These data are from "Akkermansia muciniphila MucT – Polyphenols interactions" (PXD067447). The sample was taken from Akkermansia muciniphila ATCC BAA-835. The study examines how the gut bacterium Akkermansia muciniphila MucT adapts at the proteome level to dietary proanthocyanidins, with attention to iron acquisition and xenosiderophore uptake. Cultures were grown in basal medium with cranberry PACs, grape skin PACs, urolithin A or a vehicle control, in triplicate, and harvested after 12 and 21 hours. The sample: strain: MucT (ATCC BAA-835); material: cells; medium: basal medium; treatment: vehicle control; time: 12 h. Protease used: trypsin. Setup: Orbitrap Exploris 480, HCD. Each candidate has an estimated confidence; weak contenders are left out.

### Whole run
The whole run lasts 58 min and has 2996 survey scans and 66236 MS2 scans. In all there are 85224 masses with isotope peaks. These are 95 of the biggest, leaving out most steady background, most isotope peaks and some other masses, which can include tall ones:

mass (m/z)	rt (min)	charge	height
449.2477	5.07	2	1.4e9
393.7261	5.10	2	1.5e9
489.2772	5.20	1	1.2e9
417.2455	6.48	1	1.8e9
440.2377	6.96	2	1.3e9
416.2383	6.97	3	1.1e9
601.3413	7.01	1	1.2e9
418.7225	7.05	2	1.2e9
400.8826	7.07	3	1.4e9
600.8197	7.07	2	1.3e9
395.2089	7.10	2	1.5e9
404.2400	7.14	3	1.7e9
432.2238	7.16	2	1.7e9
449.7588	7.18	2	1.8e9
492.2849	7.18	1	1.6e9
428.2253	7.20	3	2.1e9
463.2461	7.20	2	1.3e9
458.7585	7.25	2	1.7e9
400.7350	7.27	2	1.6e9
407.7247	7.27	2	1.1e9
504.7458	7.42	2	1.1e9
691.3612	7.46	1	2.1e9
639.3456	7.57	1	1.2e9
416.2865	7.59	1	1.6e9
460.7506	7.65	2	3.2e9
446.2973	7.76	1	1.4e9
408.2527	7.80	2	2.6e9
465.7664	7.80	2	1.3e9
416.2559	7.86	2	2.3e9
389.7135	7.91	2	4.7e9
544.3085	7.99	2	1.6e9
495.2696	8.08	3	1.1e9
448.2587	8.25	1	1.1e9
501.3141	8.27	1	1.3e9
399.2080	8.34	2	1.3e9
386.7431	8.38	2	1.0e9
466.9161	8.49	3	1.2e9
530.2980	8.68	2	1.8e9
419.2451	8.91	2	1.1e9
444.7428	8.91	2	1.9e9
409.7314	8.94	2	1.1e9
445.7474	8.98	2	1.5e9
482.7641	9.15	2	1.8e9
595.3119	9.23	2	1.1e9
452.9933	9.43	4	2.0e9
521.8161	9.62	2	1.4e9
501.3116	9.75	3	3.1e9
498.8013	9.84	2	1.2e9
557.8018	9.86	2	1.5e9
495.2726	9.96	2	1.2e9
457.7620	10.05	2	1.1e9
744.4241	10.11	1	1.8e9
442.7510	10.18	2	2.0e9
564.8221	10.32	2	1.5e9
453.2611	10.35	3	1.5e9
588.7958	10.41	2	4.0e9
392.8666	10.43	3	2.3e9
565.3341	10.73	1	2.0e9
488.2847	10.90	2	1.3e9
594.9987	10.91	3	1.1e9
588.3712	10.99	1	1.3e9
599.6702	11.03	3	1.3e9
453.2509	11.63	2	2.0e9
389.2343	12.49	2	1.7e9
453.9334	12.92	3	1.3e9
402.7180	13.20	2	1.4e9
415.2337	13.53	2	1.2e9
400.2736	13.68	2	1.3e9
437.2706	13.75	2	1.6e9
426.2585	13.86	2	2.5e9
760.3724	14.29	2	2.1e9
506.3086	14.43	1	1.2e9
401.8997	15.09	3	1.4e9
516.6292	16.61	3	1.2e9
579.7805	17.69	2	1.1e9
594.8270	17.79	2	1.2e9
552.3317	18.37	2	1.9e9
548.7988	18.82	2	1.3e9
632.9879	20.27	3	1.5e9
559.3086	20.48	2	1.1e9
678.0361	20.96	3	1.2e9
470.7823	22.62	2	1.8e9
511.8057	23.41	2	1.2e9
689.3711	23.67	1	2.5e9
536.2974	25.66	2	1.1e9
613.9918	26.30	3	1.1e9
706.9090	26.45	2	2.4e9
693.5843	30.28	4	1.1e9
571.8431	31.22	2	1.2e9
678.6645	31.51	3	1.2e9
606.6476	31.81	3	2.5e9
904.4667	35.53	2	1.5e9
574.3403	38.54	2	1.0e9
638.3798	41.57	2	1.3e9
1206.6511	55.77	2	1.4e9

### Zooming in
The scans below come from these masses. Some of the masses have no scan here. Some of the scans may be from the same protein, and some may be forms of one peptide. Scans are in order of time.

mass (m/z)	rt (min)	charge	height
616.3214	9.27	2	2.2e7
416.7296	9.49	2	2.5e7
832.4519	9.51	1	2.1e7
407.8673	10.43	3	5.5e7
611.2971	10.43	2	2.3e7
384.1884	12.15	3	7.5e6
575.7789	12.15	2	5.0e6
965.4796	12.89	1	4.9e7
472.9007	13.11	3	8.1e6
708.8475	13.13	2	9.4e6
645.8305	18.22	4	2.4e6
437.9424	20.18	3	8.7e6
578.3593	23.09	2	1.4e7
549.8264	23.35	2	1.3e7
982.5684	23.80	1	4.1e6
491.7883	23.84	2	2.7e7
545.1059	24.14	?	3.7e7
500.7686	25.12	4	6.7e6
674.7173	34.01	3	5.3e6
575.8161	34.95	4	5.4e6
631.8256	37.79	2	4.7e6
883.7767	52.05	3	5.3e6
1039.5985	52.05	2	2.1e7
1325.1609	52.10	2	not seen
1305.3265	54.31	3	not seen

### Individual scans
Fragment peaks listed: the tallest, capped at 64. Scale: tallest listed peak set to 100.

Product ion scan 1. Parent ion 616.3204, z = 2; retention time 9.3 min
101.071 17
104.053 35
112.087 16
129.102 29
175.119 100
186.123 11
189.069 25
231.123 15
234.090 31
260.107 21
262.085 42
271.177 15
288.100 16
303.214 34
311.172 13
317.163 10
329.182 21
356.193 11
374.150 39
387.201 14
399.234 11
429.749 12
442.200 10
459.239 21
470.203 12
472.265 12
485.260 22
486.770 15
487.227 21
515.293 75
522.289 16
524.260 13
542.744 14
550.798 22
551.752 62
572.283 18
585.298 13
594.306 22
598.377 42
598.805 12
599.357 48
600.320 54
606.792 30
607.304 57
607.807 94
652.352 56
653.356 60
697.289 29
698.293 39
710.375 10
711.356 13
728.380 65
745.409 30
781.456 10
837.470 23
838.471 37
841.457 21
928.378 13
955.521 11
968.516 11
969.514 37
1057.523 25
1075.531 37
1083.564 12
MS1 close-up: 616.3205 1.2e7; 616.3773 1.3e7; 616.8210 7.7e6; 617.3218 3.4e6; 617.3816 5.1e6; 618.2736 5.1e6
Sequence: MGANIQGAGTRR [0.99]
From: UDP-N-acetylglucosamine 1-carboxyvinyltransferase (murA, B2UNJ3)
Peak assignments: 101.071 [Q immonium], 104.053 [M immonium], 112.087 [R-NH3 immonium], 175.119 [y1], 189.069 [b2], 260.107 [b3], 356.193 [int(NIQ)], 374.150 [b4], 429.749 [y8(2+)], 470.203 [b5-NH3], 472.265 [y4-NH3], 486.770 [y9(2+)], 522.289 [y10(2+)], 550.798 [y11(2+)], 600.320 [y6-NH3], 607.807 [prec-NH3(2+)], 728.380 [y7-NH3], 745.409 [y7], 841.457 [y8-NH3], 1057.523 [b11], 1083.564 [y11-NH3]

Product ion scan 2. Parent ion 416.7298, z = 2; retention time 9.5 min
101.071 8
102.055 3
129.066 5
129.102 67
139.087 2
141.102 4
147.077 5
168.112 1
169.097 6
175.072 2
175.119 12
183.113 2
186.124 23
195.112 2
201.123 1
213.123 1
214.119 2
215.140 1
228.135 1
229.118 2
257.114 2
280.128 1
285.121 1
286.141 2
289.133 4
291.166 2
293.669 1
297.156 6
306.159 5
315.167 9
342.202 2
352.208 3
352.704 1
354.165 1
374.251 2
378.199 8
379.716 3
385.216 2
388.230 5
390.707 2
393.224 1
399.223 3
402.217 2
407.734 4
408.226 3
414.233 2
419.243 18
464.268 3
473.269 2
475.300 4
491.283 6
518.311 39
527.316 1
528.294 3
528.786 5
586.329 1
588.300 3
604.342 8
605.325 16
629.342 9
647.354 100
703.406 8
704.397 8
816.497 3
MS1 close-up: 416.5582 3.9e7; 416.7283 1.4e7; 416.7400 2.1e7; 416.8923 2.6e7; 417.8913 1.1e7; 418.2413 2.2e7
Sequence: GAVNISGSK [0.90]
From: UDP-N-acetylglucosamine 1-carboxyvinyltransferase (murA, B2UNJ3)
Peak assignments: 101.071 [a2], 129.066 [b2], 129.102 [y1-H2O], 228.135 [b3], 291.166 [y3], 352.704 [y7(2+)], 378.199 [y4], 473.269 [y5-H2O], 491.283 [y5], 588.300 [y6-NH3], 605.325 [y6], 704.397 [y7]
Likely interfering peptide: GKEVLMR, charge 2, m/z 416.74; its peaks: 175.119 [y1], 186.124 [b2], 306.159 [y2], 315.167 [b3], 414.233 [b4], 419.243 [y3], 518.311 [y4], 527.316 [b5], 647.354 [y5]

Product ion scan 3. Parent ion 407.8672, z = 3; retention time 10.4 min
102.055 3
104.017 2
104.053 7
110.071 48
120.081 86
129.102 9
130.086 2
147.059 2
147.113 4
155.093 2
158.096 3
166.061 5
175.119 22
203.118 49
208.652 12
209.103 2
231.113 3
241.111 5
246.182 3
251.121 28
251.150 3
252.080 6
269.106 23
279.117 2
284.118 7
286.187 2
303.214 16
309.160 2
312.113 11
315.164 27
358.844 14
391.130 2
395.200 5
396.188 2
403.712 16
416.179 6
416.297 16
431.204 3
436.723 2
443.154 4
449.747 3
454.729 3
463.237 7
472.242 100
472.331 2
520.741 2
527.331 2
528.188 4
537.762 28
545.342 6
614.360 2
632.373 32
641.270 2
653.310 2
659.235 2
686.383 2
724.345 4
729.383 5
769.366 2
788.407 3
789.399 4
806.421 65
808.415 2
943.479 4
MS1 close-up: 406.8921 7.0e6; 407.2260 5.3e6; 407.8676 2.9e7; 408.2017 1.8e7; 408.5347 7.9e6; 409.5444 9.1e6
Sequence: FMHC[+71.0371]SELKR [0.90]
From: UDP-N-acetylglucosamine 1-carboxyvinyltransferase (murA, B2UNJ3)
Peak assignments: 102.055 [E immonium], 104.053 [M immonium], 110.071 [H immonium], 120.081 [F immonium], 175.119 [y1], 208.652 [y3(2+)], 241.111 [int(MH-CO)], 251.121 [a2], 269.106 [int(MH)], 279.117 [b2], 284.118 [int(HC[+71.0371]-CO)], 286.187 [y2-NH3], 303.214 [y2], 312.113 [int(HC[+71.0371])], 315.164 [y7(3+)], 358.844 [y8(3+)], 391.130 [int(C[+71.0371]SE)], 395.200 [y6-NH3(2+)], 403.712 [y6(2+)], 416.179 [b3], 416.297 [y3], 443.154 [int(MHC[+71.0371])], 463.237 [y7-H2O(2+)], 472.242 [y7(2+)], 527.331 [y4-H2O], 528.188 [int(HC[+71.0371]SE)], 537.762 [y8(2+)], 545.342 [y4], 614.360 [y5-H2O], 632.373 [y5], 788.407 [y6-H2O], 789.399 [y6-NH3], 806.421 [y6], 943.479 [y7]

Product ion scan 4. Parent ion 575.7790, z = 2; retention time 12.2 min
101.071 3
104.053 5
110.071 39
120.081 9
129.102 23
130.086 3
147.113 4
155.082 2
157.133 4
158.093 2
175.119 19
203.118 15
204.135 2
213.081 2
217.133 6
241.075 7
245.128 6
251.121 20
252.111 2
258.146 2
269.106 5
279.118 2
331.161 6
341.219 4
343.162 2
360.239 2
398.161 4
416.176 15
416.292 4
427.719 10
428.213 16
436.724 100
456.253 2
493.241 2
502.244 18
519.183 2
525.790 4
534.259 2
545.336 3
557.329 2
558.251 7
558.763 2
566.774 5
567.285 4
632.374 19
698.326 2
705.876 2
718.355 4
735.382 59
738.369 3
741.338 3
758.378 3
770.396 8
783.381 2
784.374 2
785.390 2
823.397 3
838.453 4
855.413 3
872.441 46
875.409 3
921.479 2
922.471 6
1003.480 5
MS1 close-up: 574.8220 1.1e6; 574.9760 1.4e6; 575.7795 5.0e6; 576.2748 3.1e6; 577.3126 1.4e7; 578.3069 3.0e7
Relative to scan 3, the neutral mass is about 71.04 Da lighter. Recurring here: that scan's b2, b3, y1, y4 and y5. Shifted by that mass, divided by the ion's charge: that scan's y6 to 735.382, y7 to 872.441, y7(2+) to 436.724, y8(2+) to 502.244.
Sequence: FMHCSELKR [0.99]
From: UDP-N-acetylglucosamine 1-carboxyvinyltransferase (murA, B2UNJ3)
Peak assignments: 104.053 [M immonium], 110.071 [H immonium], 120.081 [F immonium], 158.093 [y1-NH3], 175.119 [y1], 213.081 [int(HC-CO)], 241.075 [int(HC)], 251.121 [a2], 269.106 [int(MH)], 279.118 [b2], 398.161 [b3-H2O], 416.176 [b3], 427.719 [y7-H2O(2+)], 428.213 [y7-NH3(2+)], 436.724 [y7(2+)], 493.241 [y8-H2O(2+)], 502.244 [y8(2+)], 519.183 [b4], 545.336 [y4], 566.774 [prec-H2O(2+)], 632.374 [y5], 718.355 [y6-NH3], 735.382 [y6], 855.413 [y7-NH3], 872.441 [y7], 1003.480 [y8]

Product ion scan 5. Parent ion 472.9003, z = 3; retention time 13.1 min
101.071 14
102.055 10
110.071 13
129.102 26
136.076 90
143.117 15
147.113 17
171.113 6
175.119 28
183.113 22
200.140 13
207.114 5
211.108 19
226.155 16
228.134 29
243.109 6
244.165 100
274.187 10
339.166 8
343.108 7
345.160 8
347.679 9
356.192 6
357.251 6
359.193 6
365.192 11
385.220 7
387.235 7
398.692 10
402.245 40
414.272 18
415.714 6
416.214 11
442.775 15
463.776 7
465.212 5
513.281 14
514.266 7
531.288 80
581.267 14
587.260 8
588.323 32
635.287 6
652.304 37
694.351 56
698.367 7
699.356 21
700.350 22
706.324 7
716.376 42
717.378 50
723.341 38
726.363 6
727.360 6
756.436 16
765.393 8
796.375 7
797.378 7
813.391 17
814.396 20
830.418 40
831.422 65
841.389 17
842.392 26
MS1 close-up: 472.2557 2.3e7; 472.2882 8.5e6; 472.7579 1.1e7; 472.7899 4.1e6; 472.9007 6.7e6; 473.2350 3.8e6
Sequence: NLHSEAAYEQVR [0.99]
From: UDP-N-acetylglucosamine 1-carboxyvinyltransferase (murA, B2UNJ3)
Peak assignments: 101.071 [Q immonium], 102.055 [E immonium], 110.071 [H immonium], 136.076 [Y immonium], 175.119 [y1], 200.140 [a2], 211.108 [b2-NH3], 228.134 [b2], 274.187 [y2], 339.166 [y5-NH3(2+)], 347.679 [y5(2+)], 365.192 [b3], 385.220 [y3-NH3], 402.245 [y3], 513.281 [y4-H2O], 514.266 [y4-NH3], 531.288 [y4], 581.267 [b5], 652.304 [b6], 694.351 [y5], 723.341 [b7], 765.393 [y6]

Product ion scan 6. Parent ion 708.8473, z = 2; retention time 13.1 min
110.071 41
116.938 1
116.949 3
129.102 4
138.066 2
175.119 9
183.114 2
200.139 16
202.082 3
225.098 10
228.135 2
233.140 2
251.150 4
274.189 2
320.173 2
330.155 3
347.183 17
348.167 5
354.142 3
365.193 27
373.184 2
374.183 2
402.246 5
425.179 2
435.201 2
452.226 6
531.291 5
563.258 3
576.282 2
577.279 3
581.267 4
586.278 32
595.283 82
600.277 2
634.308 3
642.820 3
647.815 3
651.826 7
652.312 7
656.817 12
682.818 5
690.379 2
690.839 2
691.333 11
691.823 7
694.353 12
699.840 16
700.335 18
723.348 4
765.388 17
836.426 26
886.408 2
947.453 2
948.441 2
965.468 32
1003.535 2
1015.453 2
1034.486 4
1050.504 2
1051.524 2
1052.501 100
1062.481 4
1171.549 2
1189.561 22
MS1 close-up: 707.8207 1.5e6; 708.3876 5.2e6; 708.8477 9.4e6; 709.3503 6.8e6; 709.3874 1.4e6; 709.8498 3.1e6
The same neutral mass as scan 5, in a different charge state and at about the same time. Recurring here: that scan's b6, b7, y1, y2, y3, y4, y5 and y6.
Sequence: NLHSEAAYEQVR [0.99]
From: UDP-N-acetylglucosamine 1-carboxyvinyltransferase (murA, B2UNJ3)
Peak assignments: 110.071 [H immonium], 175.119 [y1], 200.139 [a2], 225.098 [int(HS)], 228.135 [b2], 251.150 [int(LH)], 274.189 [y2], 347.183 [b3-H2O], 348.167 [b3-NH3], 354.142 [int(HSE)], 365.193 [b3], 402.246 [y3], 425.179 [int(HSEA)], 435.201 [b4-NH3], 452.226 [b4], 531.291 [y4], 563.258 [b5-H2O], 581.267 [b5], 586.278 [y10-H2O(2+)], 595.283 [y10(2+)], 642.820 [y11-H2O(2+)], 651.826 [y11(2+)], 652.312 [b6], 694.353 [y5], 699.840 [prec-H2O(2+)], 700.335 [prec-NH3(2+)], 723.348 [b7], 765.388 [y6], 836.426 [y7], 886.408 [b8], 947.453 [y8-H2O], 948.441 [y8-NH3], 965.468 [y8], 1015.453 [b9], 1034.486 [y9-H2O], 1052.501 [y9], 1171.549 [y10-H2O], 1189.561 [y10]

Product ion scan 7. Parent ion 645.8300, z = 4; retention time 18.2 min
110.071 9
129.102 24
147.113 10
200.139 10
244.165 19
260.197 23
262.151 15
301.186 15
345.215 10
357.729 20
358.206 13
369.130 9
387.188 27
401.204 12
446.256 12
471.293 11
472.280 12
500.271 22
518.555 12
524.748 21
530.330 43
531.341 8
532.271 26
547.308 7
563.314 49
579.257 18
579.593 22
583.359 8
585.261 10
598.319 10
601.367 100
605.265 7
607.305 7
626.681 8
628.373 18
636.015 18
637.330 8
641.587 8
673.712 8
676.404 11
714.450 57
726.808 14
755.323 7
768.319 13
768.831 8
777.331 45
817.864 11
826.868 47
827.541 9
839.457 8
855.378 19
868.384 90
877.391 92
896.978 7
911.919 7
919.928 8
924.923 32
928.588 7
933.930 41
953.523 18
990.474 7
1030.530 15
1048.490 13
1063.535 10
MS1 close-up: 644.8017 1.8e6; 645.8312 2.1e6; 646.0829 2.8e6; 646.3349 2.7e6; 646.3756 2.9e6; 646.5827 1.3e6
Sequence: C[+71.0371]GHHVEFNERGDTVTIIAGKTPK [0.70]
From: UDP-N-acetylglucosamine 1-carboxyvinyltransferase (murA, B2UNJ3), if the peptide is right
Peak assignments: 110.071 [H immonium], 129.102 [y1-H2O], 147.113 [y1], 244.165 [y2], 301.186 [y6(2+)], 345.215 [y3], 357.729 [y7(2+)], 358.206 [int(AGKT)], 369.130 [b3], 518.555 [b13(3+)], 530.330 [y5], 583.359 [y6-H2O], 585.261 [b15(3+)], 601.367 [y6], 605.265 [b5], 714.450 [y7], 726.808 [b12(2+)], 768.319 [b13-H2O(2+)], 777.331 [b13(2+)], 817.864 [b14-H2O(2+)], 826.868 [b14(2+)], 827.541 [y8], 868.384 [b15-H2O(2+)], 877.391 [b15(2+)], 924.923 [b16-H2O(2+)], 928.588 [y9], 933.930 [b16(2+)], 990.474 [b17(2+)]

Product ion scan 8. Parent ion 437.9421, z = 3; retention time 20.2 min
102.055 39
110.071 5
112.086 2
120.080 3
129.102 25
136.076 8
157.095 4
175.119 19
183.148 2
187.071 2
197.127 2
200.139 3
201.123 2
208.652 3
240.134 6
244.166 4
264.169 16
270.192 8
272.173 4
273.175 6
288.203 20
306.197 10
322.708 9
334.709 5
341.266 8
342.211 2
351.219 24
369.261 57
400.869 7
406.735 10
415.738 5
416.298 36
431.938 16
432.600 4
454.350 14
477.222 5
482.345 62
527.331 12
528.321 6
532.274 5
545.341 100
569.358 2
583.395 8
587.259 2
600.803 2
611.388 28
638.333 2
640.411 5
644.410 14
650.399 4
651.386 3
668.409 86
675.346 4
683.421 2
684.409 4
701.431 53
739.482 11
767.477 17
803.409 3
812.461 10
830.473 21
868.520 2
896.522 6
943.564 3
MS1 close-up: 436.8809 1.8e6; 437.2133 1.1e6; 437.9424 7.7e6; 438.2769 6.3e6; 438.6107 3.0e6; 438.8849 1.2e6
Sequence: RIVIEGVEKLR [0.99]
From: UDP-N-acetylglucosamine 1-carboxyvinyltransferase (murA, B2UNJ3)
Peak assignments: 102.055 [E immonium], 112.086 [R-NH3 immonium], 129.102 [int(GV-CO)], 157.095 [int(GV)], 175.119 [y1], 187.071 [int(EG)], 200.139 [y3-NH3(2+)], 208.652 [y3(2+)], 264.169 [y4-H2O(2+)], 270.192 [b2], 273.175 [y4(2+)], 288.203 [y2], 306.197 [b5(2+)], 322.708 [y5(2+)], 334.709 [b6(2+)], 341.266 [a3], 342.211 [y6-H2O(2+)], 351.219 [y6(2+)], 369.261 [b3], 406.735 [y7-H2O(2+)], 415.738 [y7(2+)], 416.298 [y3], 431.938 [prec-H2O(3+)], 454.350 [a4], 482.345 [b4], 527.331 [y4-H2O], 545.341 [y4], 569.358 [b10(2+)], 583.395 [a5], 611.388 [b5], 640.411 [a6], 644.410 [y5], 650.399 [b6-H2O], 651.386 [b6-NH3], 668.409 [b6], 683.421 [y6-H2O], 684.409 [y6-NH3], 701.431 [y6], 739.482 [a7], 767.477 [b7], 812.461 [y7-H2O], 830.473 [y7], 868.520 [a8], 896.522 [b8], 943.564 [y8]

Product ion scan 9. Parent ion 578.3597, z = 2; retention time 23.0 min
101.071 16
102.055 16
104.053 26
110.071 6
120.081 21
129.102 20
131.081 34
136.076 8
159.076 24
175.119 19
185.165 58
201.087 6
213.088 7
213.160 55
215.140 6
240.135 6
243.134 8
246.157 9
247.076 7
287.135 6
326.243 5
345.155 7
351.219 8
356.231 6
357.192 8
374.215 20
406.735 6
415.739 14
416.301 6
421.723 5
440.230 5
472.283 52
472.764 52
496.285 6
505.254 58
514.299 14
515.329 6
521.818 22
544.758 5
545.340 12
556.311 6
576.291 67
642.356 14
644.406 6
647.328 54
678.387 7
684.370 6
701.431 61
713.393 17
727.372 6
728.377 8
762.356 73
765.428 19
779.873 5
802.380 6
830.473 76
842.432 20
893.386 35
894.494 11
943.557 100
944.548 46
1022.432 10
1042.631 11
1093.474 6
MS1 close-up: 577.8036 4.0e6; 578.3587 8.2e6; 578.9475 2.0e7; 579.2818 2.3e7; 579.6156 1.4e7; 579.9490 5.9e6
Against scan 8, this peptide measures about 156.10 Da lighter. Recurring here: that scan's y3, y4, y5, y6, y6(2+), y7, y7(2+) and y8. Shifted by that mass: that scan's b3 to 213.160 (b2 here), b4 to 326.243 (b3 here).
Sequence: IVIEGVEKLR [0.99]
From: UDP-N-acetylglucosamine 1-carboxyvinyltransferase (murA, B2UNJ3)
Peak assignments: 102.055 [E immonium], 175.119 [y1], 185.165 [a2], 213.160 [b2], 326.243 [b3], 351.219 [y6(2+)], 406.735 [y7-H2O(2+)], 415.739 [y7(2+)], 416.301 [y3], 472.283 [y8(2+)], 521.818 [y9(2+)], 545.340 [y4], 644.406 [y5], 701.431 [y6], 830.473 [y7], 943.557 [y8], 1042.631 [y9]
Likely interfering peptide: SAQKVQAEMDAAMQAR, charge 3, m/z 578.95; its peaks: 159.076 [b2], 246.157 [y2], 287.135 [b3], 374.215 [y3], 505.254 [y4], 514.299 [b5], 576.291 [y5], 642.356 [b6], 647.328 [y6], 713.393 [b7], 762.356 [y7], 842.432 [b8], 1093.474 [y10]

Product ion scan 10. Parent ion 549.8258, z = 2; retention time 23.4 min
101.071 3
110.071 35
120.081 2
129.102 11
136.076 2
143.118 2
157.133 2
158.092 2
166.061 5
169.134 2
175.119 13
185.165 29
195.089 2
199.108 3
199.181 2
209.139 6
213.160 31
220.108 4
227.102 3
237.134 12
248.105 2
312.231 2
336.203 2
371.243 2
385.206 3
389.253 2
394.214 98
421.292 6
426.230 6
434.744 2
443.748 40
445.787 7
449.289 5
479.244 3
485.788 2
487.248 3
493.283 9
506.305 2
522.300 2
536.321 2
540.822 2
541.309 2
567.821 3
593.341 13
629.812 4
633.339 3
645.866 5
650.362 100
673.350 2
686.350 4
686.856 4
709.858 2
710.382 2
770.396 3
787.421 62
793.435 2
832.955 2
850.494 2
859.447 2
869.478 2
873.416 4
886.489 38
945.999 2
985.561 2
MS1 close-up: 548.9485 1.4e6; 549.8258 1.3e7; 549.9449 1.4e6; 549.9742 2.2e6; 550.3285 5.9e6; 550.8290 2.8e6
Sequence: LVVHGGFTLR [0.99]
From: UDP-N-acetylglucosamine 1-carboxyvinyltransferase (murA, B2UNJ3)
Peak assignments: 110.071 [H immonium], 120.081 [F immonium], 158.092 [y1-NH3], 175.119 [y1], 185.165 [a2], 195.089 [int(HG)], 209.139 [int(VH-CO)], 213.160 [b2], 237.134 [int(VH)], 312.231 [b3], 336.203 [int(VVH)], 371.243 [y3-H2O], 385.206 [y7-H2O(2+)], 389.253 [y3], 394.214 [y7(2+)], 421.292 [a4], 434.744 [y8-H2O(2+)], 443.748 [y8(2+)], 449.289 [b4], 493.283 [y9(2+)], 506.305 [b5], 536.321 [y4], 540.822 [prec-H2O(2+)], 541.309 [prec-NH3(2+)], 593.341 [y5], 633.339 [y6-NH3], 650.362 [y6], 770.396 [y7-NH3], 787.421 [y7], 793.435 [b8-H2O], 886.489 [y8], 985.561 [y9]

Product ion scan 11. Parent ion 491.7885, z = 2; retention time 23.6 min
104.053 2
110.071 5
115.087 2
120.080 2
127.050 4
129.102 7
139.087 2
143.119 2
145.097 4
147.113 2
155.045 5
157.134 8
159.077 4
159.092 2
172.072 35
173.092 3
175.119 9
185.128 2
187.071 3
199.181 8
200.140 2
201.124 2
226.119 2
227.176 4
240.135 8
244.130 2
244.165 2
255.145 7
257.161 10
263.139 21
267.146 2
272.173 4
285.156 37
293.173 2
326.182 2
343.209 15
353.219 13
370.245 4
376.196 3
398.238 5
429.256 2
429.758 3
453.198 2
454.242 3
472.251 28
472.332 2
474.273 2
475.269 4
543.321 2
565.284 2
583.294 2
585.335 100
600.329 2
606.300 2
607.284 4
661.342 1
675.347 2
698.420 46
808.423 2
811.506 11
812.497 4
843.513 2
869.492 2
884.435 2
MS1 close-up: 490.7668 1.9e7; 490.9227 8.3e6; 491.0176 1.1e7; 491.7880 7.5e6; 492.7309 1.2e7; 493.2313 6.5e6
Sequence: GNLIIEAPR [0.99]
From: UDP-N-acetylglucosamine 1-carboxyvinyltransferase (murA, B2UNJ3)
Peak assignments: 155.045 [b2-NH3], 172.072 [b2], 175.119 [y1], 199.181 [int(LI-CO)], 227.176 [int(LI)], 255.145 [y2-NH3], 257.161 [a3], 267.146 [b3-H2O], 272.173 [y2], 285.156 [b3], 293.173 [y5(2+)], 326.182 [y3-NH3], 343.209 [y3], 370.245 [a4], 398.238 [b4], 454.242 [y4-H2O], 472.251 [y4], 585.335 [y5], 698.420 [y6], 811.506 [y7]

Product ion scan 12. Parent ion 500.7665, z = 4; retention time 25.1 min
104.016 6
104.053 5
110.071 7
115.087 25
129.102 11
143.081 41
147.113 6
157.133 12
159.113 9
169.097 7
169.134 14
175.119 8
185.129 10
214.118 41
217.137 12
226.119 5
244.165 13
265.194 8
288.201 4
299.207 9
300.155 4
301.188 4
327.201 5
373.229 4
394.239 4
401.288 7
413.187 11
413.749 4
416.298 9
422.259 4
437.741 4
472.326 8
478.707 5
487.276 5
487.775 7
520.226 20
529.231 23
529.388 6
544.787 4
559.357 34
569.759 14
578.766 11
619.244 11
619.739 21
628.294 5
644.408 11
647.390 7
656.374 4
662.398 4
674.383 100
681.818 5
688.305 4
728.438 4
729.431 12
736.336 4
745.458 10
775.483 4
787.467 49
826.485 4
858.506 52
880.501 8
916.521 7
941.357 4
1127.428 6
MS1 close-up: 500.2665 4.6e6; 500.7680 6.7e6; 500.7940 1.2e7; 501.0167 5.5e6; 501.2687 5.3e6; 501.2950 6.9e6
Sequence: RVC[+71.0371]EEHMTVVTDLLRK [0.70]
From: UDP-N-acetylglucosamine 1-carboxyvinyltransferase (murA, B2UNJ3), if the peptide is right
Peak assignments: 104.053 [M immonium], 110.071 [H immonium], 129.102 [y1-H2O], 147.113 [y1], 265.194 [y4(2+)], 373.229 [y6(2+)], 413.187 [b6(2+)], 416.298 [y3], 478.707 [b7(2+)], 520.226 [b8-H2O(2+)], 529.231 [b8(2+)], 569.759 [b9-H2O(2+)], 578.766 [b9(2+)], 628.294 [b10(2+)], 644.408 [y5], 688.305 [b5], 736.336 [b12(2+)], 745.458 [y6]

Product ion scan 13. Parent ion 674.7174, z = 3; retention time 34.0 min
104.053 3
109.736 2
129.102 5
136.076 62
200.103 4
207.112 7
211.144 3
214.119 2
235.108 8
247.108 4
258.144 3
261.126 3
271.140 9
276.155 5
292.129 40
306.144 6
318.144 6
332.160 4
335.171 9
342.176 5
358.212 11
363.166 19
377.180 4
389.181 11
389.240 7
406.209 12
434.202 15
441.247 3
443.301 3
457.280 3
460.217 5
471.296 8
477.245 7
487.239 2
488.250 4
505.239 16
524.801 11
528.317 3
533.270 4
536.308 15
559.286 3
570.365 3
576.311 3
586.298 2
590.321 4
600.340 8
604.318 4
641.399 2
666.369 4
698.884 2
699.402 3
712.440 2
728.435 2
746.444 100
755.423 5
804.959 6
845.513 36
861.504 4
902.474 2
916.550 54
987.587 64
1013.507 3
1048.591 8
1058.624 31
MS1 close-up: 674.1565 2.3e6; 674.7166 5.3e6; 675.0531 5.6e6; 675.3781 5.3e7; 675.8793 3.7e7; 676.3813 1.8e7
Sequence: ASAALVLAALKAEGTTEIHR [0.90]
From: UDP-N-acetylglucosamine 1-carboxyvinyltransferase (murA, B2UNJ3)
Peak assignments: 698.884 [y13(2+)], 755.423 [y14(2+)], 804.959 [y15(2+)], 861.504 [y16(2+)], 1013.507 [y9]
Likely interfering peptide: GAYAAAVPIFIEK, charge 2, m/z 675.38; its peaks: 276.155 [y2], 292.129 [b3], 363.166 [b4], 389.240 [y3], 434.202 [b5], 536.308 [y4], 746.444 [y6], 845.513 [y7], 916.550 [y8], 987.587 [y9], 1058.624 [y10]

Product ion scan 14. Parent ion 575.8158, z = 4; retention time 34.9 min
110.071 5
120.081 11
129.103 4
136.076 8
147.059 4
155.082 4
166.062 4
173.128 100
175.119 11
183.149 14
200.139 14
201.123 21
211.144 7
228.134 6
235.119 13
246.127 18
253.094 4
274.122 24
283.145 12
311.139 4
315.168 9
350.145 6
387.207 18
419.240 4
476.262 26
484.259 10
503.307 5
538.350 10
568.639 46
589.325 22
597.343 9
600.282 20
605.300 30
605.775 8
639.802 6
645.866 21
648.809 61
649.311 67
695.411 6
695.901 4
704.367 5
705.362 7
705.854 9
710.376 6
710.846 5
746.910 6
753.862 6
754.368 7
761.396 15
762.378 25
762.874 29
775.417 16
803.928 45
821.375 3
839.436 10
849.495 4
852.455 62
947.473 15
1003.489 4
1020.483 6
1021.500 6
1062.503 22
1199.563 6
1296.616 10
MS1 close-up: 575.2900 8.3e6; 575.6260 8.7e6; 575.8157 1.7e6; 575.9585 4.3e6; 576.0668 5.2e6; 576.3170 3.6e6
Sequence: C[+71.0371]VIPLPGGCVIGDRPVDLHIR [0.75]
From: UDP-N-acetylglucosamine 1-carboxyvinyltransferase (murA, B2UNJ3), if the peptide is right
Peak assignments: 110.071 [H immonium], 147.059 [a1], 175.119 [y1], 246.127 [a2], 274.122 [b2], 387.207 [b3], 484.259 [b4], 538.350 [y4], 568.639 [y16(3+)], 589.325 [y10(2+)], 597.343 [b5], 645.866 [y11(2+)], 746.910 [y13(2+)], 775.417 [y14(2+)], 803.928 [y15(2+)], 849.495 [y7], 852.455 [y16(2+)]

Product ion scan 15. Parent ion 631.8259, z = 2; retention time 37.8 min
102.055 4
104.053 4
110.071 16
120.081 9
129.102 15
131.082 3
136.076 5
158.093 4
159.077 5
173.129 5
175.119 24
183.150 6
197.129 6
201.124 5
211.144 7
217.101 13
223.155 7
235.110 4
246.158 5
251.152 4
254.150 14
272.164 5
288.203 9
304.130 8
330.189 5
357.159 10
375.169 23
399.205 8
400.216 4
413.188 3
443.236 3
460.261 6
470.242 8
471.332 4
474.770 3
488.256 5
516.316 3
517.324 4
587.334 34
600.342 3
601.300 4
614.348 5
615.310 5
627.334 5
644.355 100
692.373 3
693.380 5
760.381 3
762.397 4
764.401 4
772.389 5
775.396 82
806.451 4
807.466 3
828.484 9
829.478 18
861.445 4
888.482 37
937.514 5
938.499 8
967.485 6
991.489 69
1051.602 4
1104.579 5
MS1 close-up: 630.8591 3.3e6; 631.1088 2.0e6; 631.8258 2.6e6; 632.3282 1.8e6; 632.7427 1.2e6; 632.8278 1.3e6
Sequence: ASICLMGPLMAR [0.99]
From: UDP-N-acetylglucosamine 1-carboxyvinyltransferase (murA, B2UNJ3)
Peak assignments: 104.053 [M immonium], 131.082 [a2], 158.093 [y1-NH3], 159.077 [b2], 173.129 [int(SI-CO)], 175.119 [y1], 183.150 [int(PL-CO)], 201.124 [int(SI)], 211.144 [int(PL)], 217.101 [int(IC)], 246.158 [y2], 254.150 [b3-H2O], 272.164 [b3], 357.159 [b4-H2O], 375.169 [b4], 399.205 [int(LMGP)], 460.261 [a5], 470.242 [b5-H2O], 488.256 [b5], 587.334 [y5], 627.334 [y6-NH3], 644.355 [y6], 775.396 [y7], 888.482 [y8], 991.489 [y9], 1104.579 [y10]

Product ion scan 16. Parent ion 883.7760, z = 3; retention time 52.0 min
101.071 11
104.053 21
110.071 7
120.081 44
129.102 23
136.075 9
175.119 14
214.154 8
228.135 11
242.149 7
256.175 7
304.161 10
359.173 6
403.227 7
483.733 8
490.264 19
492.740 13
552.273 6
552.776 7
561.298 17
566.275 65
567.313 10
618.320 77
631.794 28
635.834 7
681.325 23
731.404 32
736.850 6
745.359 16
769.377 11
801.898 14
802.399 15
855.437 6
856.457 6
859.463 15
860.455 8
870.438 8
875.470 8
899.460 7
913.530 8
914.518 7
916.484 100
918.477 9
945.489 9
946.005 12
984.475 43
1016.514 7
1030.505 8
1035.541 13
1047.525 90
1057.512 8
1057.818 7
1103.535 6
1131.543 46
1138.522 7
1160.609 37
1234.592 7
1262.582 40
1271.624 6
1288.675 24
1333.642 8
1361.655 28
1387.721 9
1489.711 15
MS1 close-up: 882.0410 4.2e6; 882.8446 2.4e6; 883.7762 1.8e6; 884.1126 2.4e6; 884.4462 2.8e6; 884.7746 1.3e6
Sequence: RVPDVSDTNFMVQIMGQLGASVER [0.99]
From: UDP-N-acetylglucosamine 1-carboxyvinyltransferase (murA, B2UNJ3)
Peak assignments: 101.071 [Q immonium], 104.053 [M immonium], 120.081 [b2-NH3(2+)], 175.119 [y1], 214.154 [int(QI-CO)], 228.135 [int(VQ)], 242.149 [int(QI)], 256.175 [b2], 304.161 [y2], 359.173 [int(MVQ)], 403.227 [y3], 483.733 [b9-H2O(2+)], 490.264 [y4], 492.740 [b9(2+)], 561.298 [y5], 566.275 [b10(2+)], 618.320 [y6], 631.794 [b11(2+)], 635.834 [y12-H2O(2+)], 681.325 [b12(2+)], 731.404 [y7], 736.850 [b13-NH3(2+)], 745.359 [b13(2+)], 769.377 [b7], 801.898 [b14(2+)], 802.399 [b14(2+) M+1], 859.463 [y8], 870.438 [b8], 899.460 [y9-NH3], 916.484 [y9], 984.475 [b9], 1030.505 [y10-NH3], 1047.525 [y10], 1131.543 [b10], 1160.609 [y11], 1234.592 [a11], 1262.582 [b11], 1288.675 [y12], 1361.655 [b12], 1489.711 [b13]

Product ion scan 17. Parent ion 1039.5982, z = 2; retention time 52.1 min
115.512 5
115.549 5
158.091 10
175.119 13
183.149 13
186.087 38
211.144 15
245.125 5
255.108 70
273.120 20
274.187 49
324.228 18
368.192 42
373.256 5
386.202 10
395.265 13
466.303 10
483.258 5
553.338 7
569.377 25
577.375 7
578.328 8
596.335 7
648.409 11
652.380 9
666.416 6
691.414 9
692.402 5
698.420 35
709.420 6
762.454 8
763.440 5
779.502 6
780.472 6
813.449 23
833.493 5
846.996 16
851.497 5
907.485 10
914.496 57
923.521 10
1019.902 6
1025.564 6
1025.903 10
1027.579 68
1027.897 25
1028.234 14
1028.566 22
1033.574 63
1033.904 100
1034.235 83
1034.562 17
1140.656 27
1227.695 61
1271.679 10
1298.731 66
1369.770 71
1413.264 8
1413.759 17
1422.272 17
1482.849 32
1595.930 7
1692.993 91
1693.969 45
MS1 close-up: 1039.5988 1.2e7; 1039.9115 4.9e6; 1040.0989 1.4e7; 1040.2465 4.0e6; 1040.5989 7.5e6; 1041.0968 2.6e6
Sequence: NASLPILAASLLTDEPVVVR [0.99]
From: UDP-N-acetylglucosamine 1-carboxyvinyltransferase (murA, B2UNJ3)
Peak assignments: 158.091 [a2], 175.119 [y1], 183.149 [int(LP-CO)], 186.087 [b2], 211.144 [int(LP)], 245.125 [a3], 255.108 [b3-H2O], 273.120 [b3], 274.187 [y2], 324.228 [int(LPI)], 368.192 [b4-H2O], 373.256 [y3], 386.202 [b4], 395.265 [int(PILA)], 466.303 [int(PILAA)], 483.258 [b5], 553.338 [int(PILAAS)], 569.377 [y5], 578.328 [b6-H2O], 596.335 [b6], 691.414 [b7-H2O], 692.402 [b7-NH3], 698.420 [y6], 709.420 [b7], 762.454 [b8-H2O], 763.440 [b8-NH3], 813.449 [y7], 833.493 [b9-H2O], 846.996 [y16(2+)], 851.497 [b9], 914.496 [y8], 1027.579 [y9], 1140.656 [y10], 1227.695 [y11], 1298.731 [y12], 1369.770 [y13], 1482.849 [y14], 1595.930 [y15], 1692.993 [y16]

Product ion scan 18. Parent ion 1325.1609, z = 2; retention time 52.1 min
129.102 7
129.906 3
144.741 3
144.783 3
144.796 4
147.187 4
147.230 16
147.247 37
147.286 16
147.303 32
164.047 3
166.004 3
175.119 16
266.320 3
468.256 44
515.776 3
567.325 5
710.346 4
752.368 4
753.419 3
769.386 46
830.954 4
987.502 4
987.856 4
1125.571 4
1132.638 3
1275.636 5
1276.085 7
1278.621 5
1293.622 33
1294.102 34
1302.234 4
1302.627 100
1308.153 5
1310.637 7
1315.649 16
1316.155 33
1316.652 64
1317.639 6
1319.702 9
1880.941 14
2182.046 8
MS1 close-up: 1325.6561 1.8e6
Sequence: RVPDVSDTNFMVQIMGQLGASVER [0.60]
From: UDP-N-acetylglucosamine 1-carboxyvinyltransferase (murA, B2UNJ3), if the peptide is right
Peak assignments: 175.119 [y1], 468.256 [b4], 567.325 [b5], 752.368 [b7-NH3], 769.386 [b7], 1316.155 [prec-H2O(2+)], 1316.652 [prec-NH3(2+)], 1880.941 [y17], 2182.046 [y20]

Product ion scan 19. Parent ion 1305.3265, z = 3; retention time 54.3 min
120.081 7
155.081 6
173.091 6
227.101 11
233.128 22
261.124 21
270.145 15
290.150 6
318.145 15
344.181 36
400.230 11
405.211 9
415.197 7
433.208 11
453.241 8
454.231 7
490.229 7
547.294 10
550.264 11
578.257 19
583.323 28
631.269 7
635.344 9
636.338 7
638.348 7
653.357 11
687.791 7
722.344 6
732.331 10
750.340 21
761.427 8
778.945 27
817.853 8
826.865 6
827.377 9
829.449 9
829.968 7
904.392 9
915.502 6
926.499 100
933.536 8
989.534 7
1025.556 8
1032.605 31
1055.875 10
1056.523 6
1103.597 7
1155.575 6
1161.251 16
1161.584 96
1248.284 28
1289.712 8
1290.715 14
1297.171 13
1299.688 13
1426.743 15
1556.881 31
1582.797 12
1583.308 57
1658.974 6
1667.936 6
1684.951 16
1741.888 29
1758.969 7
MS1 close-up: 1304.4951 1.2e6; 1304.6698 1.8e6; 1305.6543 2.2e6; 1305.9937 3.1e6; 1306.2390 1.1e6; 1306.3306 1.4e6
Sequence: TAPYPGYPTDMQAQMTALFATTPGISVVKDTIFPQR [0.90]
From: UDP-N-acetylglucosamine 1-carboxyvinyltransferase (murA, B2UNJ3)
Peak assignments: 120.081 [F immonium], 155.081 [b2-H2O], 173.091 [b2], 270.145 [b3], 318.145 [int(YPG)], 400.230 [y3], 405.211 [a4], 415.197 [b4-H2O], 433.208 [b4], 547.294 [y4], 578.257 [int(PYPGY)], 631.269 [int(PGYPTD)], 722.344 [a7], 732.331 [b7-H2O], 750.340 [b7], 761.427 [y6], 778.945 [y14(2+)], 915.502 [y17(2+)], 1289.712 [y11], 1556.881 [y14], 1582.797 [y29(2+)], 1758.969 [y16]

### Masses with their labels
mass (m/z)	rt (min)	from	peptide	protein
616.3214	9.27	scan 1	MGANIQGAGTRR	murA
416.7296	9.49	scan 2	GAVNISGSK	murA
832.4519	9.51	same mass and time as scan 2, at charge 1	GAVNISGSK	murA
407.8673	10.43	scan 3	FMHC[+71.0371]SELKR	murA
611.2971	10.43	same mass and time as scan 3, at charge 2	FMHC[+71.0371]SELKR	murA
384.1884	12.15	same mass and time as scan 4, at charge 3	FMHCSELKR	murA
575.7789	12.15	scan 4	FMHCSELKR	murA
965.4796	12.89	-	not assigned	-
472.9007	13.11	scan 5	NLHSEAAYEQVR	murA
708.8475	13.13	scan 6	NLHSEAAYEQVR	murA
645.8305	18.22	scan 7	C[+71.0371]GHHVEFNERGDTVTIIAGKTPK (uncertain)	murA, if the peptide is right
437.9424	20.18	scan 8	RIVIEGVEKLR	murA
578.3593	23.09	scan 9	IVIEGVEKLR	murA
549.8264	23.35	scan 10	LVVHGGFTLR	murA
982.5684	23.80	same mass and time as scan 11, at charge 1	GNLIIEAPR	murA
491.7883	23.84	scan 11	GNLIIEAPR	murA
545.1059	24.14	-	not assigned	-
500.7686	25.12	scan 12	RVC[+71.0371]EEHMTVVTDLLRK (uncertain)	murA, if the peptide is right
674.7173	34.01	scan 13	ASAALVLAALKAEGTTEIHR	murA
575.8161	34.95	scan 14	C[+71.0371]VIPLPGGCVIGDRPVDLHIR (uncertain)	murA, if the peptide is right
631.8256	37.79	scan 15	ASICLMGPLMAR	murA
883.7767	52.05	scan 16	RVPDVSDTNFMVQIMGQLGASVER	murA
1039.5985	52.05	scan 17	NASLPILAASLLTDEPVVVR	murA
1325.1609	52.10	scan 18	RVPDVSDTNFMVQIMGQLGASVER (uncertain)	murA, if the peptide is right
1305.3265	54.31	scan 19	TAPYPGYPTDMQAQMTALFATTPGISVVKDTIFPQR	murA

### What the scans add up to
- Scans 1, 2, 3, 4, 5, 6, 8, 9, 10, 11, 13, 15, 16, 17 and 19: 13 peptides of UDP-N-acetylglucosamine 1-carboxyvinyltransferase (murA, B2UNJ3). These scans cover residues 4-66, 77-88, 92-103, 141-149, 204-225, 300-344 and 376-395 of its 425 residues. Scans 7, 12, 14 and 18 may belong here too.